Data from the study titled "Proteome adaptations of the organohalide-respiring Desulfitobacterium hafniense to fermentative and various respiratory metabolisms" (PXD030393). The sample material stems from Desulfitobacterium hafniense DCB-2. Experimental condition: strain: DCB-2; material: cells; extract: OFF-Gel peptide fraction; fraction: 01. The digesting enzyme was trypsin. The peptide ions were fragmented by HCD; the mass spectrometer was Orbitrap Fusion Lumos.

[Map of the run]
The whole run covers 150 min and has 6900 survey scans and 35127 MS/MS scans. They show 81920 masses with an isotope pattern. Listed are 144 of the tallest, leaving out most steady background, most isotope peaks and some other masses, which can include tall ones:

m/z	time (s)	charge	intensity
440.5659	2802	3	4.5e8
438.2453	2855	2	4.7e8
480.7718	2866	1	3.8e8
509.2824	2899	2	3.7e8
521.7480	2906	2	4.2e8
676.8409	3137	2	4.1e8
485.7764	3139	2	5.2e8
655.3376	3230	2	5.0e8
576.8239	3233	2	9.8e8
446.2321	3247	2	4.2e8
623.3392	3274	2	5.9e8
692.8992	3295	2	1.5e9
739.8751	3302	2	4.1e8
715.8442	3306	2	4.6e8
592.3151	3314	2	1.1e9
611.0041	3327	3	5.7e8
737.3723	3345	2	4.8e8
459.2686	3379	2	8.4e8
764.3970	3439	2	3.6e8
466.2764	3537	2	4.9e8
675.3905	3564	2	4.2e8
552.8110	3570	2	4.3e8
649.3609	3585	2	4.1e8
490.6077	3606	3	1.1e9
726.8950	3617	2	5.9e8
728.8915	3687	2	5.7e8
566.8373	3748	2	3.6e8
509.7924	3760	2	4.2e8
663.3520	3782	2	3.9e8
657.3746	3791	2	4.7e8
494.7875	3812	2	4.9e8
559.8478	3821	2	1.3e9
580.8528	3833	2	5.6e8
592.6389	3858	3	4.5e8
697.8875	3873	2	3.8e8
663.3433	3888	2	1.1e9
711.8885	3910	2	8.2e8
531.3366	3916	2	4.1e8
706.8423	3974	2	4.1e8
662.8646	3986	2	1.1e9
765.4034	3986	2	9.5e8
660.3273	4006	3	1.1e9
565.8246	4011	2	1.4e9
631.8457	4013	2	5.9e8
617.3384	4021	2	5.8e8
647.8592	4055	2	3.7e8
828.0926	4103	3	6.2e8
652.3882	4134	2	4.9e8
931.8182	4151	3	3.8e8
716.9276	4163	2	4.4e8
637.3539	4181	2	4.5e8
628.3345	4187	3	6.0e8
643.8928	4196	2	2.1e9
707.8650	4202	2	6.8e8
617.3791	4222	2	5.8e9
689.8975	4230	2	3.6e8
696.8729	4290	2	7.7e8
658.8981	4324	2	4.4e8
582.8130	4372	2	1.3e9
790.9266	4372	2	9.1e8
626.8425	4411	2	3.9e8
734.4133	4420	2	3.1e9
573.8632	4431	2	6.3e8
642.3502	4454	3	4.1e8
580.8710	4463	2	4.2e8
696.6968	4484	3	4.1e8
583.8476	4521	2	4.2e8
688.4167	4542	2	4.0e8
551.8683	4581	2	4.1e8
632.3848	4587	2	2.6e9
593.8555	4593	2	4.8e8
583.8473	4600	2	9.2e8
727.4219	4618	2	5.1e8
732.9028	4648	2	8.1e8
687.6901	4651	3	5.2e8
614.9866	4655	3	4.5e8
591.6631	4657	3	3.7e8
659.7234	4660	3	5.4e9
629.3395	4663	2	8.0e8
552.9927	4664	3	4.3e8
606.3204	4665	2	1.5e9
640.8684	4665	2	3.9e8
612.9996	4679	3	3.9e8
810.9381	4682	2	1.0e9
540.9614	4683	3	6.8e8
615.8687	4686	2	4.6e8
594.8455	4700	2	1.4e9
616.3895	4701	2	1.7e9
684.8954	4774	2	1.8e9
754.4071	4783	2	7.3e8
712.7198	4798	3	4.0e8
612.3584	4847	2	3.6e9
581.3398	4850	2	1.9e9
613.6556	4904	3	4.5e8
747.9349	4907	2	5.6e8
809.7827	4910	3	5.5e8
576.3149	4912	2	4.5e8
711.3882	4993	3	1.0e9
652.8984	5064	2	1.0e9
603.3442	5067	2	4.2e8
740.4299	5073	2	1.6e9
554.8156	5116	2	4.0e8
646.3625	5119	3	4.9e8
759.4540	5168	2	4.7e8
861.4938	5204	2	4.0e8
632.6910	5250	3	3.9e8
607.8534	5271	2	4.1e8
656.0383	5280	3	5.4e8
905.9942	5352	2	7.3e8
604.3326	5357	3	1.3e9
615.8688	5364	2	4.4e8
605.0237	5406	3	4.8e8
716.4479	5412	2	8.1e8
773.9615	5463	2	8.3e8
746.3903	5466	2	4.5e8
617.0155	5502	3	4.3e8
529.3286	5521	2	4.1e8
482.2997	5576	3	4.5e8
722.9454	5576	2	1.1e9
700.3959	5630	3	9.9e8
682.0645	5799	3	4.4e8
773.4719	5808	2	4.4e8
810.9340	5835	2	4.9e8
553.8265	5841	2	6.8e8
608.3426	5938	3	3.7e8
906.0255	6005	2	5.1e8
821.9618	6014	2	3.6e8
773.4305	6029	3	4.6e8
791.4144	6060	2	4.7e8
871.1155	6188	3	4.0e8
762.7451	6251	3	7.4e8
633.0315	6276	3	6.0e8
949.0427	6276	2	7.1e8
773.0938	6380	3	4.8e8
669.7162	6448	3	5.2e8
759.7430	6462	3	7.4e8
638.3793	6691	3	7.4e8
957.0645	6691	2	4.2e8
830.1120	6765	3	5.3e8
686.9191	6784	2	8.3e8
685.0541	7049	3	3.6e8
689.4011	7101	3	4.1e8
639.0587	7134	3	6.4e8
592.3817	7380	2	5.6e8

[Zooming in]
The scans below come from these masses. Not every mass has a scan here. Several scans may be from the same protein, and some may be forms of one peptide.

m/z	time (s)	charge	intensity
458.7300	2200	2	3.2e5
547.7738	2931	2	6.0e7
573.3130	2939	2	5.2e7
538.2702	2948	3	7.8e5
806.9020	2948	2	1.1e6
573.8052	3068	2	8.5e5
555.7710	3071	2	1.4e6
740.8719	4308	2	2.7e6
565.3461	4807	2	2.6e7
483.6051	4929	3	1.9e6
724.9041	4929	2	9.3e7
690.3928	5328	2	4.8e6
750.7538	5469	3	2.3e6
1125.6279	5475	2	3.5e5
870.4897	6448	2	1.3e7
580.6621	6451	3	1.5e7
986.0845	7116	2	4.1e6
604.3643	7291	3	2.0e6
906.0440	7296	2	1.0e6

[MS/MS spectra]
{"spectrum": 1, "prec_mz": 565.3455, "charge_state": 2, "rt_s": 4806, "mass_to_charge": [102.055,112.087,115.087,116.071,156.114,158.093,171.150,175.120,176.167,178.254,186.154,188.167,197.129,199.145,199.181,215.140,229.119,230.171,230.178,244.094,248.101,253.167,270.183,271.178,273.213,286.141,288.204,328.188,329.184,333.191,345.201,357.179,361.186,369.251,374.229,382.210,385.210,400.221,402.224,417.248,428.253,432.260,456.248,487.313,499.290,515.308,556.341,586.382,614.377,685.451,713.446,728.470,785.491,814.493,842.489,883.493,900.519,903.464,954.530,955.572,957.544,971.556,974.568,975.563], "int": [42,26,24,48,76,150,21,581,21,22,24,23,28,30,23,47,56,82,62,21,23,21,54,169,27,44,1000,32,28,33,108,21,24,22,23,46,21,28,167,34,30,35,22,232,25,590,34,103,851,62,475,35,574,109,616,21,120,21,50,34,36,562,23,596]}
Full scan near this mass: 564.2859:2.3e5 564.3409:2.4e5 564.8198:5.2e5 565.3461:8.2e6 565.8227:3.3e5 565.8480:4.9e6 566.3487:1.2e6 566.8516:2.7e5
Identified fragments: 102.055: imm(E), 112.087: imm(R-17), 158.093: y1-17, 171.150: int(VV-28), 175.120: y1, 199.145: int(VV), 229.119: int(VE), 230.171: tag ion, 270.183: int(GIV), 271.178: y2-17, 288.204: y2, 328.188: int(VVE), 345.201: b1, 369.251: int(GIVV), 374.229: a2, 400.221: y3-17, 402.224: b2, 417.248: y3, 487.313: a3, 499.290: y4-17, 515.308: b3, 556.341: parent-18^2+, 586.382: a4, 614.377: b4, 685.451: a5, 713.446: b5, 728.470: y6, 785.491: y7, 814.493: a6, 842.489: b6, 955.572: b7
Proposed sequence: [+229.1629]-DGIVVEIR
Confidence: confident
Source protein: YlqD protein (Dhaf_0734, B8FW12)

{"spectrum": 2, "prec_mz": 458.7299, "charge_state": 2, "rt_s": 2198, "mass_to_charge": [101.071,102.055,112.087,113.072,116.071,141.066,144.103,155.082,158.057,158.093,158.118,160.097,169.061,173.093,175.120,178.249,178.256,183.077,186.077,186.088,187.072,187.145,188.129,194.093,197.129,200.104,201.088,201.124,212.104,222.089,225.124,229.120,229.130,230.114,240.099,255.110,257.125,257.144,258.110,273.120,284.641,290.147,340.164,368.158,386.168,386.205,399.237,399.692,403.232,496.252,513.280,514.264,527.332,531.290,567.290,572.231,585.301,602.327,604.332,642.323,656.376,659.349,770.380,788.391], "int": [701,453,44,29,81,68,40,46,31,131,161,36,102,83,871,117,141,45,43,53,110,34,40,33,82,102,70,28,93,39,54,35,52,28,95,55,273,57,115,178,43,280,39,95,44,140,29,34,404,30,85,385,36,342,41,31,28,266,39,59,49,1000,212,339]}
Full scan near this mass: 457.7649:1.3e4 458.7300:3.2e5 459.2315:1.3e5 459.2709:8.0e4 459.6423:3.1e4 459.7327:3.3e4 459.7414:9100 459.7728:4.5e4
Identified fragments: 101.071: a2, 102.055: imm(E), 112.087: imm(R-17), 158.093: y1-17, 169.061: int(EG-18), 173.093: int(AE-28), 175.120: y1, 183.077: int(AE-18), 187.072: int(EG), 200.104: int(AQ), 201.088: int(AE), 201.124: int(LD-28), 229.120: int(LD), 230.114: a3, 240.099: b3-18, 257.125: int(GAQ), 257.144: y4-18^2+, 258.110: b3, 273.120: y2-17, 290.147: y2, 368.158: b5-18, 386.168: b5, 386.205: y3-17, 403.232: y3, 513.280: y4-18, 514.264: y4-17, 531.290: y4, 585.301: y5-17, 602.327: y5, 642.323: y6-17, 659.349: y6, 770.380: y7-18, 788.391: y7
Proposed sequence: GAEGAQLDR
Confidence: confident
Source protein: YlqD protein (Dhaf_0734, B8FW12)

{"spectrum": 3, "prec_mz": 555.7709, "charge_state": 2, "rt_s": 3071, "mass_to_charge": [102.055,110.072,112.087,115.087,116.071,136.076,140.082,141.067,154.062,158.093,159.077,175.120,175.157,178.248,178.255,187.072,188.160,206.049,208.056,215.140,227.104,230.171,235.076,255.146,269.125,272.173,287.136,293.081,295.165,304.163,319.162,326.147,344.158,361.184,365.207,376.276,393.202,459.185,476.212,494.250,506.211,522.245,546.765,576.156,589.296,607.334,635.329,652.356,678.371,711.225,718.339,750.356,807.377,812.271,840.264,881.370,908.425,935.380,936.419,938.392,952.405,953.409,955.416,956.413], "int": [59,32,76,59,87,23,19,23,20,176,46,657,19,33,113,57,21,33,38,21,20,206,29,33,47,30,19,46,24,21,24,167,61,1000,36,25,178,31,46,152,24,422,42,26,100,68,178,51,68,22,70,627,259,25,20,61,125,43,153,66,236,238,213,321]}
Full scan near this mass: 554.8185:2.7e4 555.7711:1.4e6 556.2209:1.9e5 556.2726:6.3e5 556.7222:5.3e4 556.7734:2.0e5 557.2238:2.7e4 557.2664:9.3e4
Identified fragments: 102.055: imm(E), 112.087: imm(R-17), 158.093: y1-17, 159.077: int(GE-28), 175.120: y1, 187.072: int(GE), 230.171: tag ion, 287.136: y2-17, 304.163: y2, 344.158: y3-17, 361.184: y3, 365.207: a1, 393.202: b1, 459.185: y4-17, 476.212: y4, 494.250: a2, 522.245: b2, 546.765: parent-18^2+, 589.296: y5, 607.334: a3, 635.329: b3, 718.339: y6, 750.356: b4, 807.377: b5, 908.425: a6, 936.419: b6
Proposed sequence: [+229.1629]-M[+31.9898]ELDGER
Confidence: probable
Source protein: Rubrerythrin (Dhaf_2304, B8FTA1)

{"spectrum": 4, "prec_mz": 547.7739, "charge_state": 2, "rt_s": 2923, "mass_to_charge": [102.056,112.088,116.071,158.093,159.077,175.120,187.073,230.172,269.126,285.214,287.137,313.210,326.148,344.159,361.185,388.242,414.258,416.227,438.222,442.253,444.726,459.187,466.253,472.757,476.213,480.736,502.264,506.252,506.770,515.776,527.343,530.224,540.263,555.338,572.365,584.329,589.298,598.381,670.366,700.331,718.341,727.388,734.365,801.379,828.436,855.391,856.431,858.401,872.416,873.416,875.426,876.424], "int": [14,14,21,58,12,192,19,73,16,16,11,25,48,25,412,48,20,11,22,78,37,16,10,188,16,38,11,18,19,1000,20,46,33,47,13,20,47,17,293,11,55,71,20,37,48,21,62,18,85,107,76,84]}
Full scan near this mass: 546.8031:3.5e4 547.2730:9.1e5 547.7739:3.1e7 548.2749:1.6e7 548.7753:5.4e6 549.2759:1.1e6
Against scan 3, this peptide measures about 15.99 Da lighter. Recurring here: that scan's y1, y3, y4, y5 and y6. Moved by the same mass: scan 3's b2 to 506.252, b4 to 734.365.
Identified fragments: 102.056: imm(E), 112.088: imm(R-17), 158.093: y1-17, 175.120: y1, 230.172: tag ion, 287.137: y2-17, 344.159: y3-17, 361.185: y3, 442.253: b2-64, 459.187: y4-17, 476.213: y4, 506.252: b2, 515.776: parent-64^2+, 555.338: b3-64, 589.298: y5, 670.366: b4-64, 700.331: y6-18, 718.341: y6, 727.388: b5-64, 734.365: b4, 856.431: b6-64
Proposed sequence: [+229.1629]-M[+15.9949]ELDGER
Confidence: confident
Source protein: Rubrerythrin (Dhaf_2304, B8FTA1)

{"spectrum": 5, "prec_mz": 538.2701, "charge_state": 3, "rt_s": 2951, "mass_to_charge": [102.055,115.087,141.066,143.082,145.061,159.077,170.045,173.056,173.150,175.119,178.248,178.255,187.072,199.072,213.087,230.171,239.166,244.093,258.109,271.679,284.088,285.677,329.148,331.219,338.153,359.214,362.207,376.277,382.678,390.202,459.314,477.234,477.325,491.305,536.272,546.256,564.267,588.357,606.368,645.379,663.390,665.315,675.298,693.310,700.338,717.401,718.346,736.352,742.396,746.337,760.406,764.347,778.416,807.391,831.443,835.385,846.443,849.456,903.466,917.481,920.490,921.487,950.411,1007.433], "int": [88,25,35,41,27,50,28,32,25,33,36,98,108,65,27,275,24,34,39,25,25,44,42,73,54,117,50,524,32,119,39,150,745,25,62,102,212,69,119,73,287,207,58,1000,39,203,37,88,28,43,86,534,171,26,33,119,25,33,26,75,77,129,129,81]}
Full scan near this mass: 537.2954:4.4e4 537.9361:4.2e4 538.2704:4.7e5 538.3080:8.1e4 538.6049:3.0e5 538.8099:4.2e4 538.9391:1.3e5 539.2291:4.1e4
Identified fragments: 102.055: imm(E), 115.087: int(AA-28), 143.082: int(AA), 145.061: int(DG-28), 159.077: int(AD-28), 173.056: int(DG), 187.072: int(AD), 230.171: tag ion, 239.166: y2^2+, 244.093: int(ADG), 258.109: int(AAD), 362.207: a1, 376.277: y1, 390.202: b1, 459.314: y2-18, 477.234: b2, 477.325: y2, 536.272: a3, 546.256: b3-18, 564.267: b3, 588.357: y3-18, 606.368: y3, 645.379: y4-18, 663.390: y4, 665.315: a4, 675.298: b4-18, 693.310: b4, 736.352: a5, 746.337: b5-18, 760.406: y5-18, 764.347: b5, 778.416: y5, 807.391: a6, 831.443: y6-18, 835.385: b6, 849.456: y6, 903.466: y7-17, 920.490: y7, 950.411: b7, 1007.433: b8
Proposed sequence: [+229.1629]-C[+57.0215]SSEAADGETK[+229.1629]
Confidence: confident
Source protein: Rubrerythrin (Dhaf_2304, B8FTA1)

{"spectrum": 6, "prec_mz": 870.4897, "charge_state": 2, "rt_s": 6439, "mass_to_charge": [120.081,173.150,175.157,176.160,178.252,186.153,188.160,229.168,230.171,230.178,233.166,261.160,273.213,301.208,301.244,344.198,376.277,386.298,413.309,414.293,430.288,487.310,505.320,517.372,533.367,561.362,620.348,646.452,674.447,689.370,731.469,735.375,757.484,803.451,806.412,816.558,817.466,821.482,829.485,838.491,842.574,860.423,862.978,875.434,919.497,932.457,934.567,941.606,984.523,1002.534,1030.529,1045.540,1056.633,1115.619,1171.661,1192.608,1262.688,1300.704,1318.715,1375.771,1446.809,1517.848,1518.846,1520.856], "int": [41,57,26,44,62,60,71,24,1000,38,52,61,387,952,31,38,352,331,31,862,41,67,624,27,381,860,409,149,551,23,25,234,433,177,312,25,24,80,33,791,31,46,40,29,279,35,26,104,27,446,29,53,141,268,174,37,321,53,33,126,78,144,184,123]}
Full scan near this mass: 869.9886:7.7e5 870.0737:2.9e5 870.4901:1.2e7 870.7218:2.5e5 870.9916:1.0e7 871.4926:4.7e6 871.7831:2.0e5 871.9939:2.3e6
Identified fragments: 120.081: imm(F), 230.171: tag ion, 233.166: int(IF-28), 261.160: int(IF), 273.213: a1, 301.208: b1, 376.277: y1, 386.298: a2, 414.293: b2, 487.310: y2-18, 505.320: y2, 533.367: a3, 561.362: b3, 620.348: y3, 646.452: a4, 674.447: b4, 735.375: y4, 757.484: b5-64, 806.412: y5, 821.482: b5, 838.491: parent-64^2+, 919.497: y6, 934.567: b6, 941.606: b7-64, 1002.534: y7-64, 1056.633: b8-64, 1115.619: y8-64, 1171.661: b9-64, 1262.688: y9-64, 1300.704: b10-64, 1375.771: y10-64
Proposed sequence: [+229.1629]-AIFLM[+15.9949]LADDEK[+229.1629]
Confidence: confident
Source protein: Rubrerythrin (Dhaf_2304, B8FTA1)

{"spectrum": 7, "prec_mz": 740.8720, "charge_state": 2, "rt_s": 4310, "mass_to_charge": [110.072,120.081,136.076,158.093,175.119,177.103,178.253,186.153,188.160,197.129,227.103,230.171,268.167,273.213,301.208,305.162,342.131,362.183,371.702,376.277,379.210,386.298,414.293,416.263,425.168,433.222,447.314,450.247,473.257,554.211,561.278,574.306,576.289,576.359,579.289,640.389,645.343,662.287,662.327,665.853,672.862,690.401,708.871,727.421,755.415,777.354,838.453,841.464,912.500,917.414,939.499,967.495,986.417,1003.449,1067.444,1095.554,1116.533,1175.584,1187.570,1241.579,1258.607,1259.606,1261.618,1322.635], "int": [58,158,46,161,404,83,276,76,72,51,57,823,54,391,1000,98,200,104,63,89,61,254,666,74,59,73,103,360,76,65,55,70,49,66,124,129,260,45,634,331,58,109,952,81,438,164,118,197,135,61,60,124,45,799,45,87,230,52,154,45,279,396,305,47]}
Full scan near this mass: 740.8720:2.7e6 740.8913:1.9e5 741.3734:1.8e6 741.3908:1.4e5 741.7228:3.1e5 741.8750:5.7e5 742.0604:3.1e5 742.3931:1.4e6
Identified fragments: 120.081: imm(F), 158.093: y1-17, 175.119: y1, 230.171: tag ion, 273.213: a1, 301.208: b1, 305.162: y2-17, 342.131: int(PED), 362.183: y3-17, 379.210: y3, 386.298: a2, 414.293: b2, 433.222: y4-17, 450.247: y4, 561.278: y5-18, 579.289: y5, 640.389: b4, 662.327: y6-64, 708.871: parent-64^2+, 727.421: a5, 755.415: b5, 777.354: y7-64, 838.453: b6-64, 967.495: b7-64, 1003.449: y9-64, 1067.444: y9, 1095.554: b9-64, 1116.533: y10-64
Proposed sequence: [+229.1629]-ALPEDM[+15.9949]EAGFR
Confidence: confident
Source protein: Stage 0 sporulation protein A homolog (Dhaf_0411, B8G1V5)

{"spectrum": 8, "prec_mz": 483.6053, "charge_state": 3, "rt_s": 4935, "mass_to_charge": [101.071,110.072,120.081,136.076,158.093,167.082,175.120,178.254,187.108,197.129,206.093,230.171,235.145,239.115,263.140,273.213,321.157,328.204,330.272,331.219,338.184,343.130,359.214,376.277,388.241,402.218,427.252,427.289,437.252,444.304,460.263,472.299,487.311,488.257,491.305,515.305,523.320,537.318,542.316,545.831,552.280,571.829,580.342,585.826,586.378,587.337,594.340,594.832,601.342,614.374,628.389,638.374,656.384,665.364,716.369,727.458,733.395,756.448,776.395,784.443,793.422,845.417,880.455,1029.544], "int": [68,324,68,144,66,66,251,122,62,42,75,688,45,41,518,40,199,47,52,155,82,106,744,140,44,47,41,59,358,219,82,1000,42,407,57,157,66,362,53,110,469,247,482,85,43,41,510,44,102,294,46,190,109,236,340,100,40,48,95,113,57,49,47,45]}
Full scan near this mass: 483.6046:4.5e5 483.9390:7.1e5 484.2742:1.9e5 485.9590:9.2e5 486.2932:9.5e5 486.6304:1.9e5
Identified fragments: 101.071: imm(Q), 136.076: imm(Y), 158.093: y1-17, 175.120: y1, 230.171: tag ion, 235.145: int(VY-28), 263.140: int(VY), 321.157: y2-17, 331.219: a1, 338.184: y2, 359.214: b1, 437.252: y3, 444.304: a2, 472.299: b2, 552.280: y4, 628.389: a4, 638.374: b4-18, 656.384: b4, 665.364: y5, 756.448: a5, 776.395: y6-17, 784.443: b5, 793.422: y6, 880.455: y7
Proposed sequence: [+229.1629]-EIPSQIDVYR
Confidence: confident
Source protein: Rubrerythrin (Dhaf_2304, B8FTA1)

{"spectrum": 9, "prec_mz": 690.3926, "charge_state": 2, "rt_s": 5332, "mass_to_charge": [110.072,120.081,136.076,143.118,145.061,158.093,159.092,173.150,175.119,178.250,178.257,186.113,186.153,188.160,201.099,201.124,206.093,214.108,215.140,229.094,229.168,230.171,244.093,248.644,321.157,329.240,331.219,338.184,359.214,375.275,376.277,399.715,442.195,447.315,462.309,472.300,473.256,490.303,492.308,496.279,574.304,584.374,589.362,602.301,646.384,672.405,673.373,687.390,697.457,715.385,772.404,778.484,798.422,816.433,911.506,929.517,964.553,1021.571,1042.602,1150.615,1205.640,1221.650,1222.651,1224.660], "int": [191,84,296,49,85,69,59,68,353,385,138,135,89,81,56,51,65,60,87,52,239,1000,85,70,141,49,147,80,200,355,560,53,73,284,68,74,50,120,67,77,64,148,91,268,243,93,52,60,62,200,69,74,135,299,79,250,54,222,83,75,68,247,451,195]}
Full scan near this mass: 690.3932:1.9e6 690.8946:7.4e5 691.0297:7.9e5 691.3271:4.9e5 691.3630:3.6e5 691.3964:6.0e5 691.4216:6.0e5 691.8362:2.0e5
Identified fragments: 136.076: imm(Y), 158.093: y1-17, 175.119: y1, 230.171: tag ion, 244.093: int(GGE), 321.157: y2-17, 331.219: a1, 338.184: y2, 359.214: b1, 473.256: b3, 574.304: a4, 602.301: b4, 687.390: a5, 715.385: b5, 778.484: y6, 798.422: b6-18, 816.433: b6, 911.506: b7-18, 929.517: b7, 964.553: y8, 1021.571: y9, 1042.602: b8
Proposed sequence: [+229.1629]-EGGELTLLYR
Confidence: confident
Source protein: Oxidoreductase FAD/NAD(P)-binding domain protein (Dhaf_4015, B8FT09)

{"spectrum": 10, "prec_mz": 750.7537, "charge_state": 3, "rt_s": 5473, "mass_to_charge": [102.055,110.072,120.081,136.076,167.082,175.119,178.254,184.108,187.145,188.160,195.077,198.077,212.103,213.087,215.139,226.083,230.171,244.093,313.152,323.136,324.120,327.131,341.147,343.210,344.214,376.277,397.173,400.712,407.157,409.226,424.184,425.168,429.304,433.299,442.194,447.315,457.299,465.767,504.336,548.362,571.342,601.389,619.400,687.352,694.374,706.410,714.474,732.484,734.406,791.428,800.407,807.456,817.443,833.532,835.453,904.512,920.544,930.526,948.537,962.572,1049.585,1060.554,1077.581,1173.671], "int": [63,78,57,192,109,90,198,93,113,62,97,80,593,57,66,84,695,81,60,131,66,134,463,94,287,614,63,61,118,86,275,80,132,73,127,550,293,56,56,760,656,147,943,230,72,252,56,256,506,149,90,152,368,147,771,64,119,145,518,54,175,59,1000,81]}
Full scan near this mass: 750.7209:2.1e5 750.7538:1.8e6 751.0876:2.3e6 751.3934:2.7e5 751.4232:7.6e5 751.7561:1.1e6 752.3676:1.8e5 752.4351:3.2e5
Identified fragments: 102.055: imm(E), 136.076: imm(Y), 184.108: int(PN-28), 187.145: int(TL-28), 212.103: int(PN), 215.139: int(TL), 226.083: int(NE-18), 230.171: tag ion, 244.093: int(NE), 323.136: int(EPN-18), 341.147: int(EPN), 344.214: b1, 376.277: y1, 429.304: a2, 442.194: int(PNET), 447.315: y2, 457.299: b2, 548.362: y3, 571.342: b3, 601.389: y4-18, 619.400: y4, 706.410: a4, 714.474: y5-18, 732.484: y5, 734.406: b4, 807.456: a5, 817.443: b5-18, 833.532: y6, 835.453: b5, 920.544: a6, 930.526: b6-18, 948.537: b6, 962.572: y7, 1049.585: a7, 1060.554: b7-17, 1077.581: b7, 1173.671: y9
Proposed sequence: [+229.1629]-NLNYTLEPNETLATAK[+229.1629]
Confidence: confident
Source protein: Rubrerythrin (Dhaf_2304, B8FTA1)

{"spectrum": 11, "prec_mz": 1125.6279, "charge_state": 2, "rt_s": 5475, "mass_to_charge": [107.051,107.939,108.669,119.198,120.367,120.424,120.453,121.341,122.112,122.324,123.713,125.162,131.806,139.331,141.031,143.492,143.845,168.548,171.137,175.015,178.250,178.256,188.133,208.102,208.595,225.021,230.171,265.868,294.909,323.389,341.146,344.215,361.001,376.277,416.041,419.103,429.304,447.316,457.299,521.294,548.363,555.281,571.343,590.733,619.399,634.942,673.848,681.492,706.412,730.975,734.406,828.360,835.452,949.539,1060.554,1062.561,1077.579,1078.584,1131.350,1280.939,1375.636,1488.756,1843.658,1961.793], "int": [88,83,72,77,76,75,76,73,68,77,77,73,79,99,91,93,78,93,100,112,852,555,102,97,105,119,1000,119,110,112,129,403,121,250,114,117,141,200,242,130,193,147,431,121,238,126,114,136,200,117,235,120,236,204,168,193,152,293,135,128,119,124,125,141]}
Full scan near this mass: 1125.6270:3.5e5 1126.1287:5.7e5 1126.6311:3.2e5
The same neutral mass as scan 10, in a different charge state and at about the same time. The peaks in common include scan 10's b3, b4, b5, b7, y1, y2, y3 and y4.
Identified fragments: 230.171: tag ion, 341.146: int(EPN), 344.215: b1, 376.277: y1, 429.304: a2, 447.316: y2, 457.299: b2, 548.363: y3, 555.281: int(PNETL), 571.343: b3, 619.399: y4, 706.412: a4, 734.406: b4, 835.452: b5, 1060.554: b7-17, 1077.579: b7
Proposed sequence: [+229.1629]-NLNYTLEPNETLATAK[+229.1629]
Confidence: confident
Source protein: Rubrerythrin (Dhaf_2304, B8FTA1)

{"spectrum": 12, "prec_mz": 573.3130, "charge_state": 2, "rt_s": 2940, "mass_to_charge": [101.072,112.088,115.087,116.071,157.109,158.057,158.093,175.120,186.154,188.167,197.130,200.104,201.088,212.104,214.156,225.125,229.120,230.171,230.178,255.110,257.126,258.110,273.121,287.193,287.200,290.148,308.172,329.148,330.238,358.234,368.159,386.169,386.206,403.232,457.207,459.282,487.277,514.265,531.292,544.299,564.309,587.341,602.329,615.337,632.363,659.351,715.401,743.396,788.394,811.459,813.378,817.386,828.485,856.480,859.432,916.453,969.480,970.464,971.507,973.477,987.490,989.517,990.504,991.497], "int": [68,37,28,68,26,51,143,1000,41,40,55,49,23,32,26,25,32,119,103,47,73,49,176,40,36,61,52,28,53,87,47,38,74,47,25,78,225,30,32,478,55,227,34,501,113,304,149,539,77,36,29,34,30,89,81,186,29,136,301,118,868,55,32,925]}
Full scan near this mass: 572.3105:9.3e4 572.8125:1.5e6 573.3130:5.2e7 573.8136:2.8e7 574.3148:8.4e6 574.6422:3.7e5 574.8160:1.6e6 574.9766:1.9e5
Against scan 2, the neutral mass is about 229.17 Da heavier. Shared peaks include scan 2's y1, y2, y3, y4, y5, y6 and y7. Moved by the same mass: that scan's b3 to 487.277, b5 to 615.337.
Identified fragments: 101.072: imm(Q), 112.088: imm(R-17), 157.109: y1-18, 158.093: y1-17, 175.120: y1, 200.104: int(AQ), 201.088: int(AE), 229.120: int(LD), 230.171: tag ion, 257.126: int(GAQ), 258.110: int(AEG), 273.121: y2-17, 287.193: b1, 290.148: y2, 329.148: int(AEGA), 330.238: a2, 358.234: b2, 386.169: int(EGAQ), 386.206: y3-17, 403.232: y3, 459.282: a3, 487.277: b3, 514.265: y4-17, 531.292: y4, 544.299: b4, 564.309: parent-18^2+, 587.341: a5, 602.329: y5, 615.337: b5, 659.351: y6, 715.401: a6, 743.396: b6, 788.394: y7, 828.485: a7, 856.480: b7, 859.432: y8, 971.507: b8
Proposed sequence: [+229.1629]-GAEGAQLDR
Confidence: confident
Source protein: YlqD protein (Dhaf_0734, B8FW12)

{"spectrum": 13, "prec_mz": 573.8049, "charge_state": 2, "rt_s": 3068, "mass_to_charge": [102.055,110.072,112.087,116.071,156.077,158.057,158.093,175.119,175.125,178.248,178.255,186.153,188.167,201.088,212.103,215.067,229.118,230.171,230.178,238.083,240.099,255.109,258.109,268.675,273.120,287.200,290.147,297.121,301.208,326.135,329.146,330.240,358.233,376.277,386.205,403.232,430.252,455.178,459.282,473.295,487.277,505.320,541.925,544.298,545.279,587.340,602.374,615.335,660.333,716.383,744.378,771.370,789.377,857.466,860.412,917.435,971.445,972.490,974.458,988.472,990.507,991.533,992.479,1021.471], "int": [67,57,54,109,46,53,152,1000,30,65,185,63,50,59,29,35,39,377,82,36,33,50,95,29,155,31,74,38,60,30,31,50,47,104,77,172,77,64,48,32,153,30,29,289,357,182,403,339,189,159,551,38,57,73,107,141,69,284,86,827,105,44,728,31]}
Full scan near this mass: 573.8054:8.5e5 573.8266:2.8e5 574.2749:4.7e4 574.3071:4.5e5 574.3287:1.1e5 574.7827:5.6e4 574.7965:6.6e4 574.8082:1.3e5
Compared with scan 12, this peptide measures about 0.98 Da heavier. Shared peaks include scan 12's b2, b3, b4, b5, y1, y2 and y3. Moved by the same mass: that scan's b6 to 744.378, b7 to 857.466, b8 to 972.490, y6 to 660.333, y7 to 789.377.
Identified fragments: 102.055: imm(E), 112.087: imm(R-17), 158.093: y1-17, 175.119: y1, 201.088: int(AE), 229.118: int(LD), 230.171: tag ion, 240.099: int(AEG-18), 258.109: int(AEG), 273.120: y2-17, 290.147: y2, 329.146: int(AEGA), 330.240: a2, 358.233: b2, 386.205: y3-17, 403.232: y3, 459.282: a3, 487.277: b3, 544.298: b4, 587.340: a5, 615.335: b5, 660.333: y6, 716.383: a6, 744.378: b6, 771.370: y7-18, 789.377: y7, 857.466: b7, 860.412: y8, 972.490: b8
Proposed sequence: [+229.1629]-GAEGAQ[+0.9840]LDR
Confidence: confident
Source protein: YlqD protein (Dhaf_0734, B8FW12)

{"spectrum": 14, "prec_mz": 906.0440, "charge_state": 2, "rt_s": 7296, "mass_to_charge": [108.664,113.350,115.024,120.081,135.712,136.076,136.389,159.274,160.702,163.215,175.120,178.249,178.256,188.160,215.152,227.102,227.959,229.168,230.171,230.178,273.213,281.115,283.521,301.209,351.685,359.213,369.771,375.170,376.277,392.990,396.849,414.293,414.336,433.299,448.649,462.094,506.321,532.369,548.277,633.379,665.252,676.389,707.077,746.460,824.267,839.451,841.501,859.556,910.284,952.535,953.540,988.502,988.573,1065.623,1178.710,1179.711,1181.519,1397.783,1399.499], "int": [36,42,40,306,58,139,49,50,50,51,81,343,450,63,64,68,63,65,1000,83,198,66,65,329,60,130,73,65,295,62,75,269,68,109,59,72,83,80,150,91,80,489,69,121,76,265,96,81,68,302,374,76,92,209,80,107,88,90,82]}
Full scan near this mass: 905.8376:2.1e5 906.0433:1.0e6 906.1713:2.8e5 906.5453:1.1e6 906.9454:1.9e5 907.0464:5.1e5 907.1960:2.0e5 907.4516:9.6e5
Identified fragments: 120.081: imm(F), 136.076: imm(Y), 230.171: tag ion, 273.213: a1, 301.209: b1, 376.277: y1, 414.293: b2, 633.379: y3, 676.389: b4, 746.460: y4, 839.451: b5, 859.556: y5, 952.535: b6, 1065.623: b7, 1178.710: b8, 1179.711: b8 isotope, 1397.783: y9
Proposed sequence: [+229.1629]-ALFDYLILQEK[+229.1629]
Confidence: confident
Source protein: Rubrerythrin (Dhaf_2304, B8FTA1)

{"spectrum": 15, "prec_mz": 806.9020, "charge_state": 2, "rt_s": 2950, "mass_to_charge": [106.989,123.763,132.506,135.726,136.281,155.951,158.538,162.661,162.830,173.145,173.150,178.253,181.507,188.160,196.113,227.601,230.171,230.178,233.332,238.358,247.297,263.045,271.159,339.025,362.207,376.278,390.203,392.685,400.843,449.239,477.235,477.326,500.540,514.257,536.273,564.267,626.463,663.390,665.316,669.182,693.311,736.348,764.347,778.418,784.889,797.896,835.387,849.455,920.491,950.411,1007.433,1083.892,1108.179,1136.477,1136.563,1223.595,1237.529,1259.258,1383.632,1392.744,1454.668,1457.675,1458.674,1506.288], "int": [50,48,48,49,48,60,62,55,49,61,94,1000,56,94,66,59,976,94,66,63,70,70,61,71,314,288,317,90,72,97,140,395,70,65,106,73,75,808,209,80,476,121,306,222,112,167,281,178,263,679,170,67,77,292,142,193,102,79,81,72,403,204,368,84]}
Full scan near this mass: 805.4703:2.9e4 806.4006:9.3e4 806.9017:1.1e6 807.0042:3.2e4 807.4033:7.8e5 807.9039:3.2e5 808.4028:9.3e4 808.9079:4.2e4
Same neutral mass as scan 5, at another charge and at about the same time. Recurring here: scan 5's b7, b8, y1, y2, y4, y5, y6 and y7.
Identified fragments: 230.171: tag ion, 362.207: a1, 376.278: y1, 390.203: b1, 449.239: a2, 477.235: b2, 477.326: y2, 536.273: a3, 564.267: b3, 663.390: y4, 665.316: a4, 693.311: b4, 736.348: a5, 764.347: b5, 778.418: y5, 797.896: parent-18^2+, 835.387: b6, 849.455: y6, 920.491: y7, 950.411: b7, 1007.433: b8, 1136.477: b9, 1136.563: y9, 1223.595: y10, 1237.529: b10
Proposed sequence: [+229.1629]-C[+57.0215]SSEAADGETK[+229.1629]
Confidence: confident
Source protein: Rubrerythrin (Dhaf_2304, B8FTA1)

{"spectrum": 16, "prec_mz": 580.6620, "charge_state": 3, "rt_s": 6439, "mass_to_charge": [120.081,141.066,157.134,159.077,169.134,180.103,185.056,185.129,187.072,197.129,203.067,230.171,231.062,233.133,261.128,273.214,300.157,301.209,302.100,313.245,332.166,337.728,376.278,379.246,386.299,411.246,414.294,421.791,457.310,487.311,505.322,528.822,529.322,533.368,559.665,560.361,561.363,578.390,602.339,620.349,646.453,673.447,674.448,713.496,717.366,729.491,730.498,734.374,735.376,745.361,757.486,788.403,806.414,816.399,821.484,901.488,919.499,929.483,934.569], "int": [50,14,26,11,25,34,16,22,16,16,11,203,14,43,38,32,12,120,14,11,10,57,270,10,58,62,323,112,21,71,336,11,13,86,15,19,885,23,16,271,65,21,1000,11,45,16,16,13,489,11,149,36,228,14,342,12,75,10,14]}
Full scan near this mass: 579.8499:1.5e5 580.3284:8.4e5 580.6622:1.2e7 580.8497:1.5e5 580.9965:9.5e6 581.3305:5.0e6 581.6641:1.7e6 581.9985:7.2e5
Same neutral mass as scan 6, at another charge and at about the same time. Recurring here: scan 6's b5, b6, y1, y2, y3, y4, y5 and y6.
Identified fragments: 120.081: imm(F), 157.134: int(LA-28), 159.077: int(AD-28), 185.129: int(LA), 187.072: int(AD), 203.067: int(DD-28), 230.171: tag ion, 231.062: int(DD), 233.133: int(LM[+15.9949]-28), 261.128: int(LM[+15.9949]), 273.214: a1, 300.157: int(LAD), 301.209: b1, 302.100: int(ADD), 332.166: int(M[+15.9949]LA), 376.278: y1, 386.299: a2, 414.294: b2, 487.311: y2-18, 505.322: y2, 533.368: a3, 561.363: b3, 602.339: y3-18, 620.349: y3, 646.453: a4, 674.448: b4, 717.366: y4-18, 735.376: y4, 757.486: b5-64, 788.403: y5-18, 806.414: y5, 821.484: b5, 901.488: y6-18, 919.499: y6, 934.569: b6
Proposed sequence: [+229.1629]-AIFLM[+15.9949]LADDEK[+229.1629]
Confidence: confident
Source protein: Rubrerythrin (Dhaf_2304, B8FTA1)

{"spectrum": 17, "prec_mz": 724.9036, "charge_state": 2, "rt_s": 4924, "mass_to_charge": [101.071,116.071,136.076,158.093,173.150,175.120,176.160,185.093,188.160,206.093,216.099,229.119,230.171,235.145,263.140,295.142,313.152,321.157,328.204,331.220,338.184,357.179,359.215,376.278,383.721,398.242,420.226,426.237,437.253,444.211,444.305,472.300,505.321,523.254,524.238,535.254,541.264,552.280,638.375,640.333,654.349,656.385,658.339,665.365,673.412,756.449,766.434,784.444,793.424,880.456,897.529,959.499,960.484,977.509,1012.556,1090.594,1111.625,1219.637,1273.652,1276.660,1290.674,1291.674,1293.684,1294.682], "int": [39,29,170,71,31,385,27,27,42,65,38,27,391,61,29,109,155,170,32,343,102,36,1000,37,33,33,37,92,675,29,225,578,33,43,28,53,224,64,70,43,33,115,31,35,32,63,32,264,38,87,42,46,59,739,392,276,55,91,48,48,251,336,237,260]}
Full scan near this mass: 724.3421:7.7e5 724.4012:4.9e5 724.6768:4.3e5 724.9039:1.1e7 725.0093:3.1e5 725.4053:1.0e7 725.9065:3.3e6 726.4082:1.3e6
Same neutral mass as scan 8, in a different charge state and at about the same time. Shared peaks include that scan's b5, y1, y2, y3, y4, y5, y6 and y7.
Identified fragments: 101.071: imm(Q), 136.076: imm(Y), 158.093: y1-17, 175.120: y1, 185.093: int(PS), 216.099: int(SQ), 229.119: int(ID), 230.171: tag ion, 235.145: int(VY-28), 263.140: int(VY), 295.142: int(PSQ-18), 313.152: int(PSQ), 321.157: y2-17, 331.220: a1, 338.184: y2, 357.179: int(QID), 359.215: b1, 420.226: y3-17, 426.237: int(IPSQ), 437.253: y3, 444.211: int(SQID), 444.305: a2, 472.300: b2, 535.254: y4-17, 541.264: int(PSQID), 552.280: y4, 638.375: b4-18, 640.333: int(PSQIDV), 656.385: b4, 665.365: y5, 756.449: a5, 766.434: b5-18, 784.444: b5, 793.424: y6, 880.456: y7, 897.529: b6, 959.499: y8-18, 960.484: y8-17, 977.509: y8, 1012.556: b7, 1090.594: y9, 1111.625: b8
Proposed sequence: [+229.1629]-EIPSQIDVYR
Confidence: confident
Source protein: Rubrerythrin (Dhaf_2304, B8FTA1)

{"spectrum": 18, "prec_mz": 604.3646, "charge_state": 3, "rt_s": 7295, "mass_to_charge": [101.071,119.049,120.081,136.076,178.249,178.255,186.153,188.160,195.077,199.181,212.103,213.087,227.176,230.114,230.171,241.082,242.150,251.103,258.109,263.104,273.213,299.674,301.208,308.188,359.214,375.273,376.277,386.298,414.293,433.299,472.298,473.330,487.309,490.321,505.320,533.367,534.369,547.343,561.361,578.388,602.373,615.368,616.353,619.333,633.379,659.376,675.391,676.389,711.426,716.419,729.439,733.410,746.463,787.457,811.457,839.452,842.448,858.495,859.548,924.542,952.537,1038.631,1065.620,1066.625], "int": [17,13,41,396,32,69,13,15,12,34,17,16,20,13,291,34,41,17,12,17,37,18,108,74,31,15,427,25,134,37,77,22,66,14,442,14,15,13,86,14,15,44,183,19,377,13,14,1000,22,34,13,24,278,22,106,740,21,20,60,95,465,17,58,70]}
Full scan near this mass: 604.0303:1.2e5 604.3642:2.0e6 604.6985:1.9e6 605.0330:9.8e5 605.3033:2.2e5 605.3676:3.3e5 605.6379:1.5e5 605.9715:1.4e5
Same neutral mass as scan 14, in a different charge state and at about the same time. The peaks in common include scan 14's b4, b5, b6, b7, y1, y3, y4 and y5.
Identified fragments: 101.071: imm(Q), 120.081: imm(F), 136.076: imm(Y), 199.181: int(LI-28), 227.176: int(LI), 230.114: int(QE-28), 230.171: tag ion, 242.150: int(LQ), 258.109: int(QE), 263.104: int(FD), 273.213: a1, 301.208: b1, 308.188: y3-18^2+, 376.277: y1, 386.298: a2, 414.293: b2, 487.309: y2-18, 505.320: y2, 533.367: a3, 561.361: b3, 615.368: y3-18, 616.353: y3-17, 633.379: y3, 676.389: b4, 729.439: y4-17, 746.463: y4, 811.457: a5, 839.452: b5, 859.548: y5, 924.542: a6, 952.537: b6, 1065.620: b7, 1066.625: b7 isotope
Proposed sequence: [+229.1629]-ALFDYLILQEK[+229.1629]
Confidence: confident
Source protein: Rubrerythrin (Dhaf_2304, B8FTA1)

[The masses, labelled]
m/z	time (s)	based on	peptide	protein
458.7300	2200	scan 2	GAEGAQLDR	YlqD protein (B8FW12)
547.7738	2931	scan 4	[+229.1629]-M[+15.9949]ELDGER	Rubrerythrin (B8FTA1)
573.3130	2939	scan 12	[+229.1629]-GAEGAQLDR	YlqD protein (B8FW12)
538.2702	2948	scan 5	[+229.1629]-C[+57.0215]SSEAADGETK[+229.1629]	Rubrerythrin (B8FTA1)
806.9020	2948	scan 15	[+229.1629]-C[+57.0215]SSEAADGETK[+229.1629]	Rubrerythrin (B8FTA1)
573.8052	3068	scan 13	[+229.1629]-GAEGAQ[+0.9840]LDR	YlqD protein (B8FW12)
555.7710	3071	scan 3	[+229.1629]-M[+31.9898]ELDGER	Rubrerythrin (B8FTA1)
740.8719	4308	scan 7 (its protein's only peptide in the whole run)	[+229.1629]-ALPEDM[+15.9949]EAGFR	Stage 0 sporulation protein A homolog (B8G1V5) (rests on one peptide)
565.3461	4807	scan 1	[+229.1629]-DGIVVEIR	YlqD protein (B8FW12)
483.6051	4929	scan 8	[+229.1629]-EIPSQIDVYR	Rubrerythrin (B8FTA1)
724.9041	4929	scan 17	[+229.1629]-EIPSQIDVYR	Rubrerythrin (B8FTA1)
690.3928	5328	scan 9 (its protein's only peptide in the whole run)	[+229.1629]-EGGELTLLYR	Oxidoreductase FAD/NAD(P)-binding domain protein (B8FT09) (rests on one peptide)
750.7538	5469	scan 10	[+229.1629]-NLNYTLEPNETLATAK[+229.1629]	Rubrerythrin (B8FTA1)
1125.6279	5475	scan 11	[+229.1629]-NLNYTLEPNETLATAK[+229.1629]	Rubrerythrin (B8FTA1)
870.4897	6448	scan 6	[+229.1629]-AIFLM[+15.9949]LADDEK[+229.1629]	Rubrerythrin (B8FTA1)
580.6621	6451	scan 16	[+229.1629]-AIFLM[+15.9949]LADDEK[+229.1629]	Rubrerythrin (B8FTA1)
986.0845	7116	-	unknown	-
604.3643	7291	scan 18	[+229.1629]-ALFDYLILQEK[+229.1629]	Rubrerythrin (B8FTA1)
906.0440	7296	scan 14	[+229.1629]-ALFDYLILQEK[+229.1629]	Rubrerythrin (B8FTA1)

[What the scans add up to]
- Scans 1, 2, 12 and 13: 2 peptides of YlqD protein (Dhaf_0734, B8FW12). These scans cover residues 57-65 and 129-136 of its 137 residues.
- Scans 3, 4, 5, 6, 8, 10, 11, 14, 15, 16, 17 and 18: 6 peptides of Rubrerythrin (Dhaf_2304, B8FTA1). These scans cover residues 10-16, 32-42, 54-69, 84-93 and 109-130 of its 161 residues.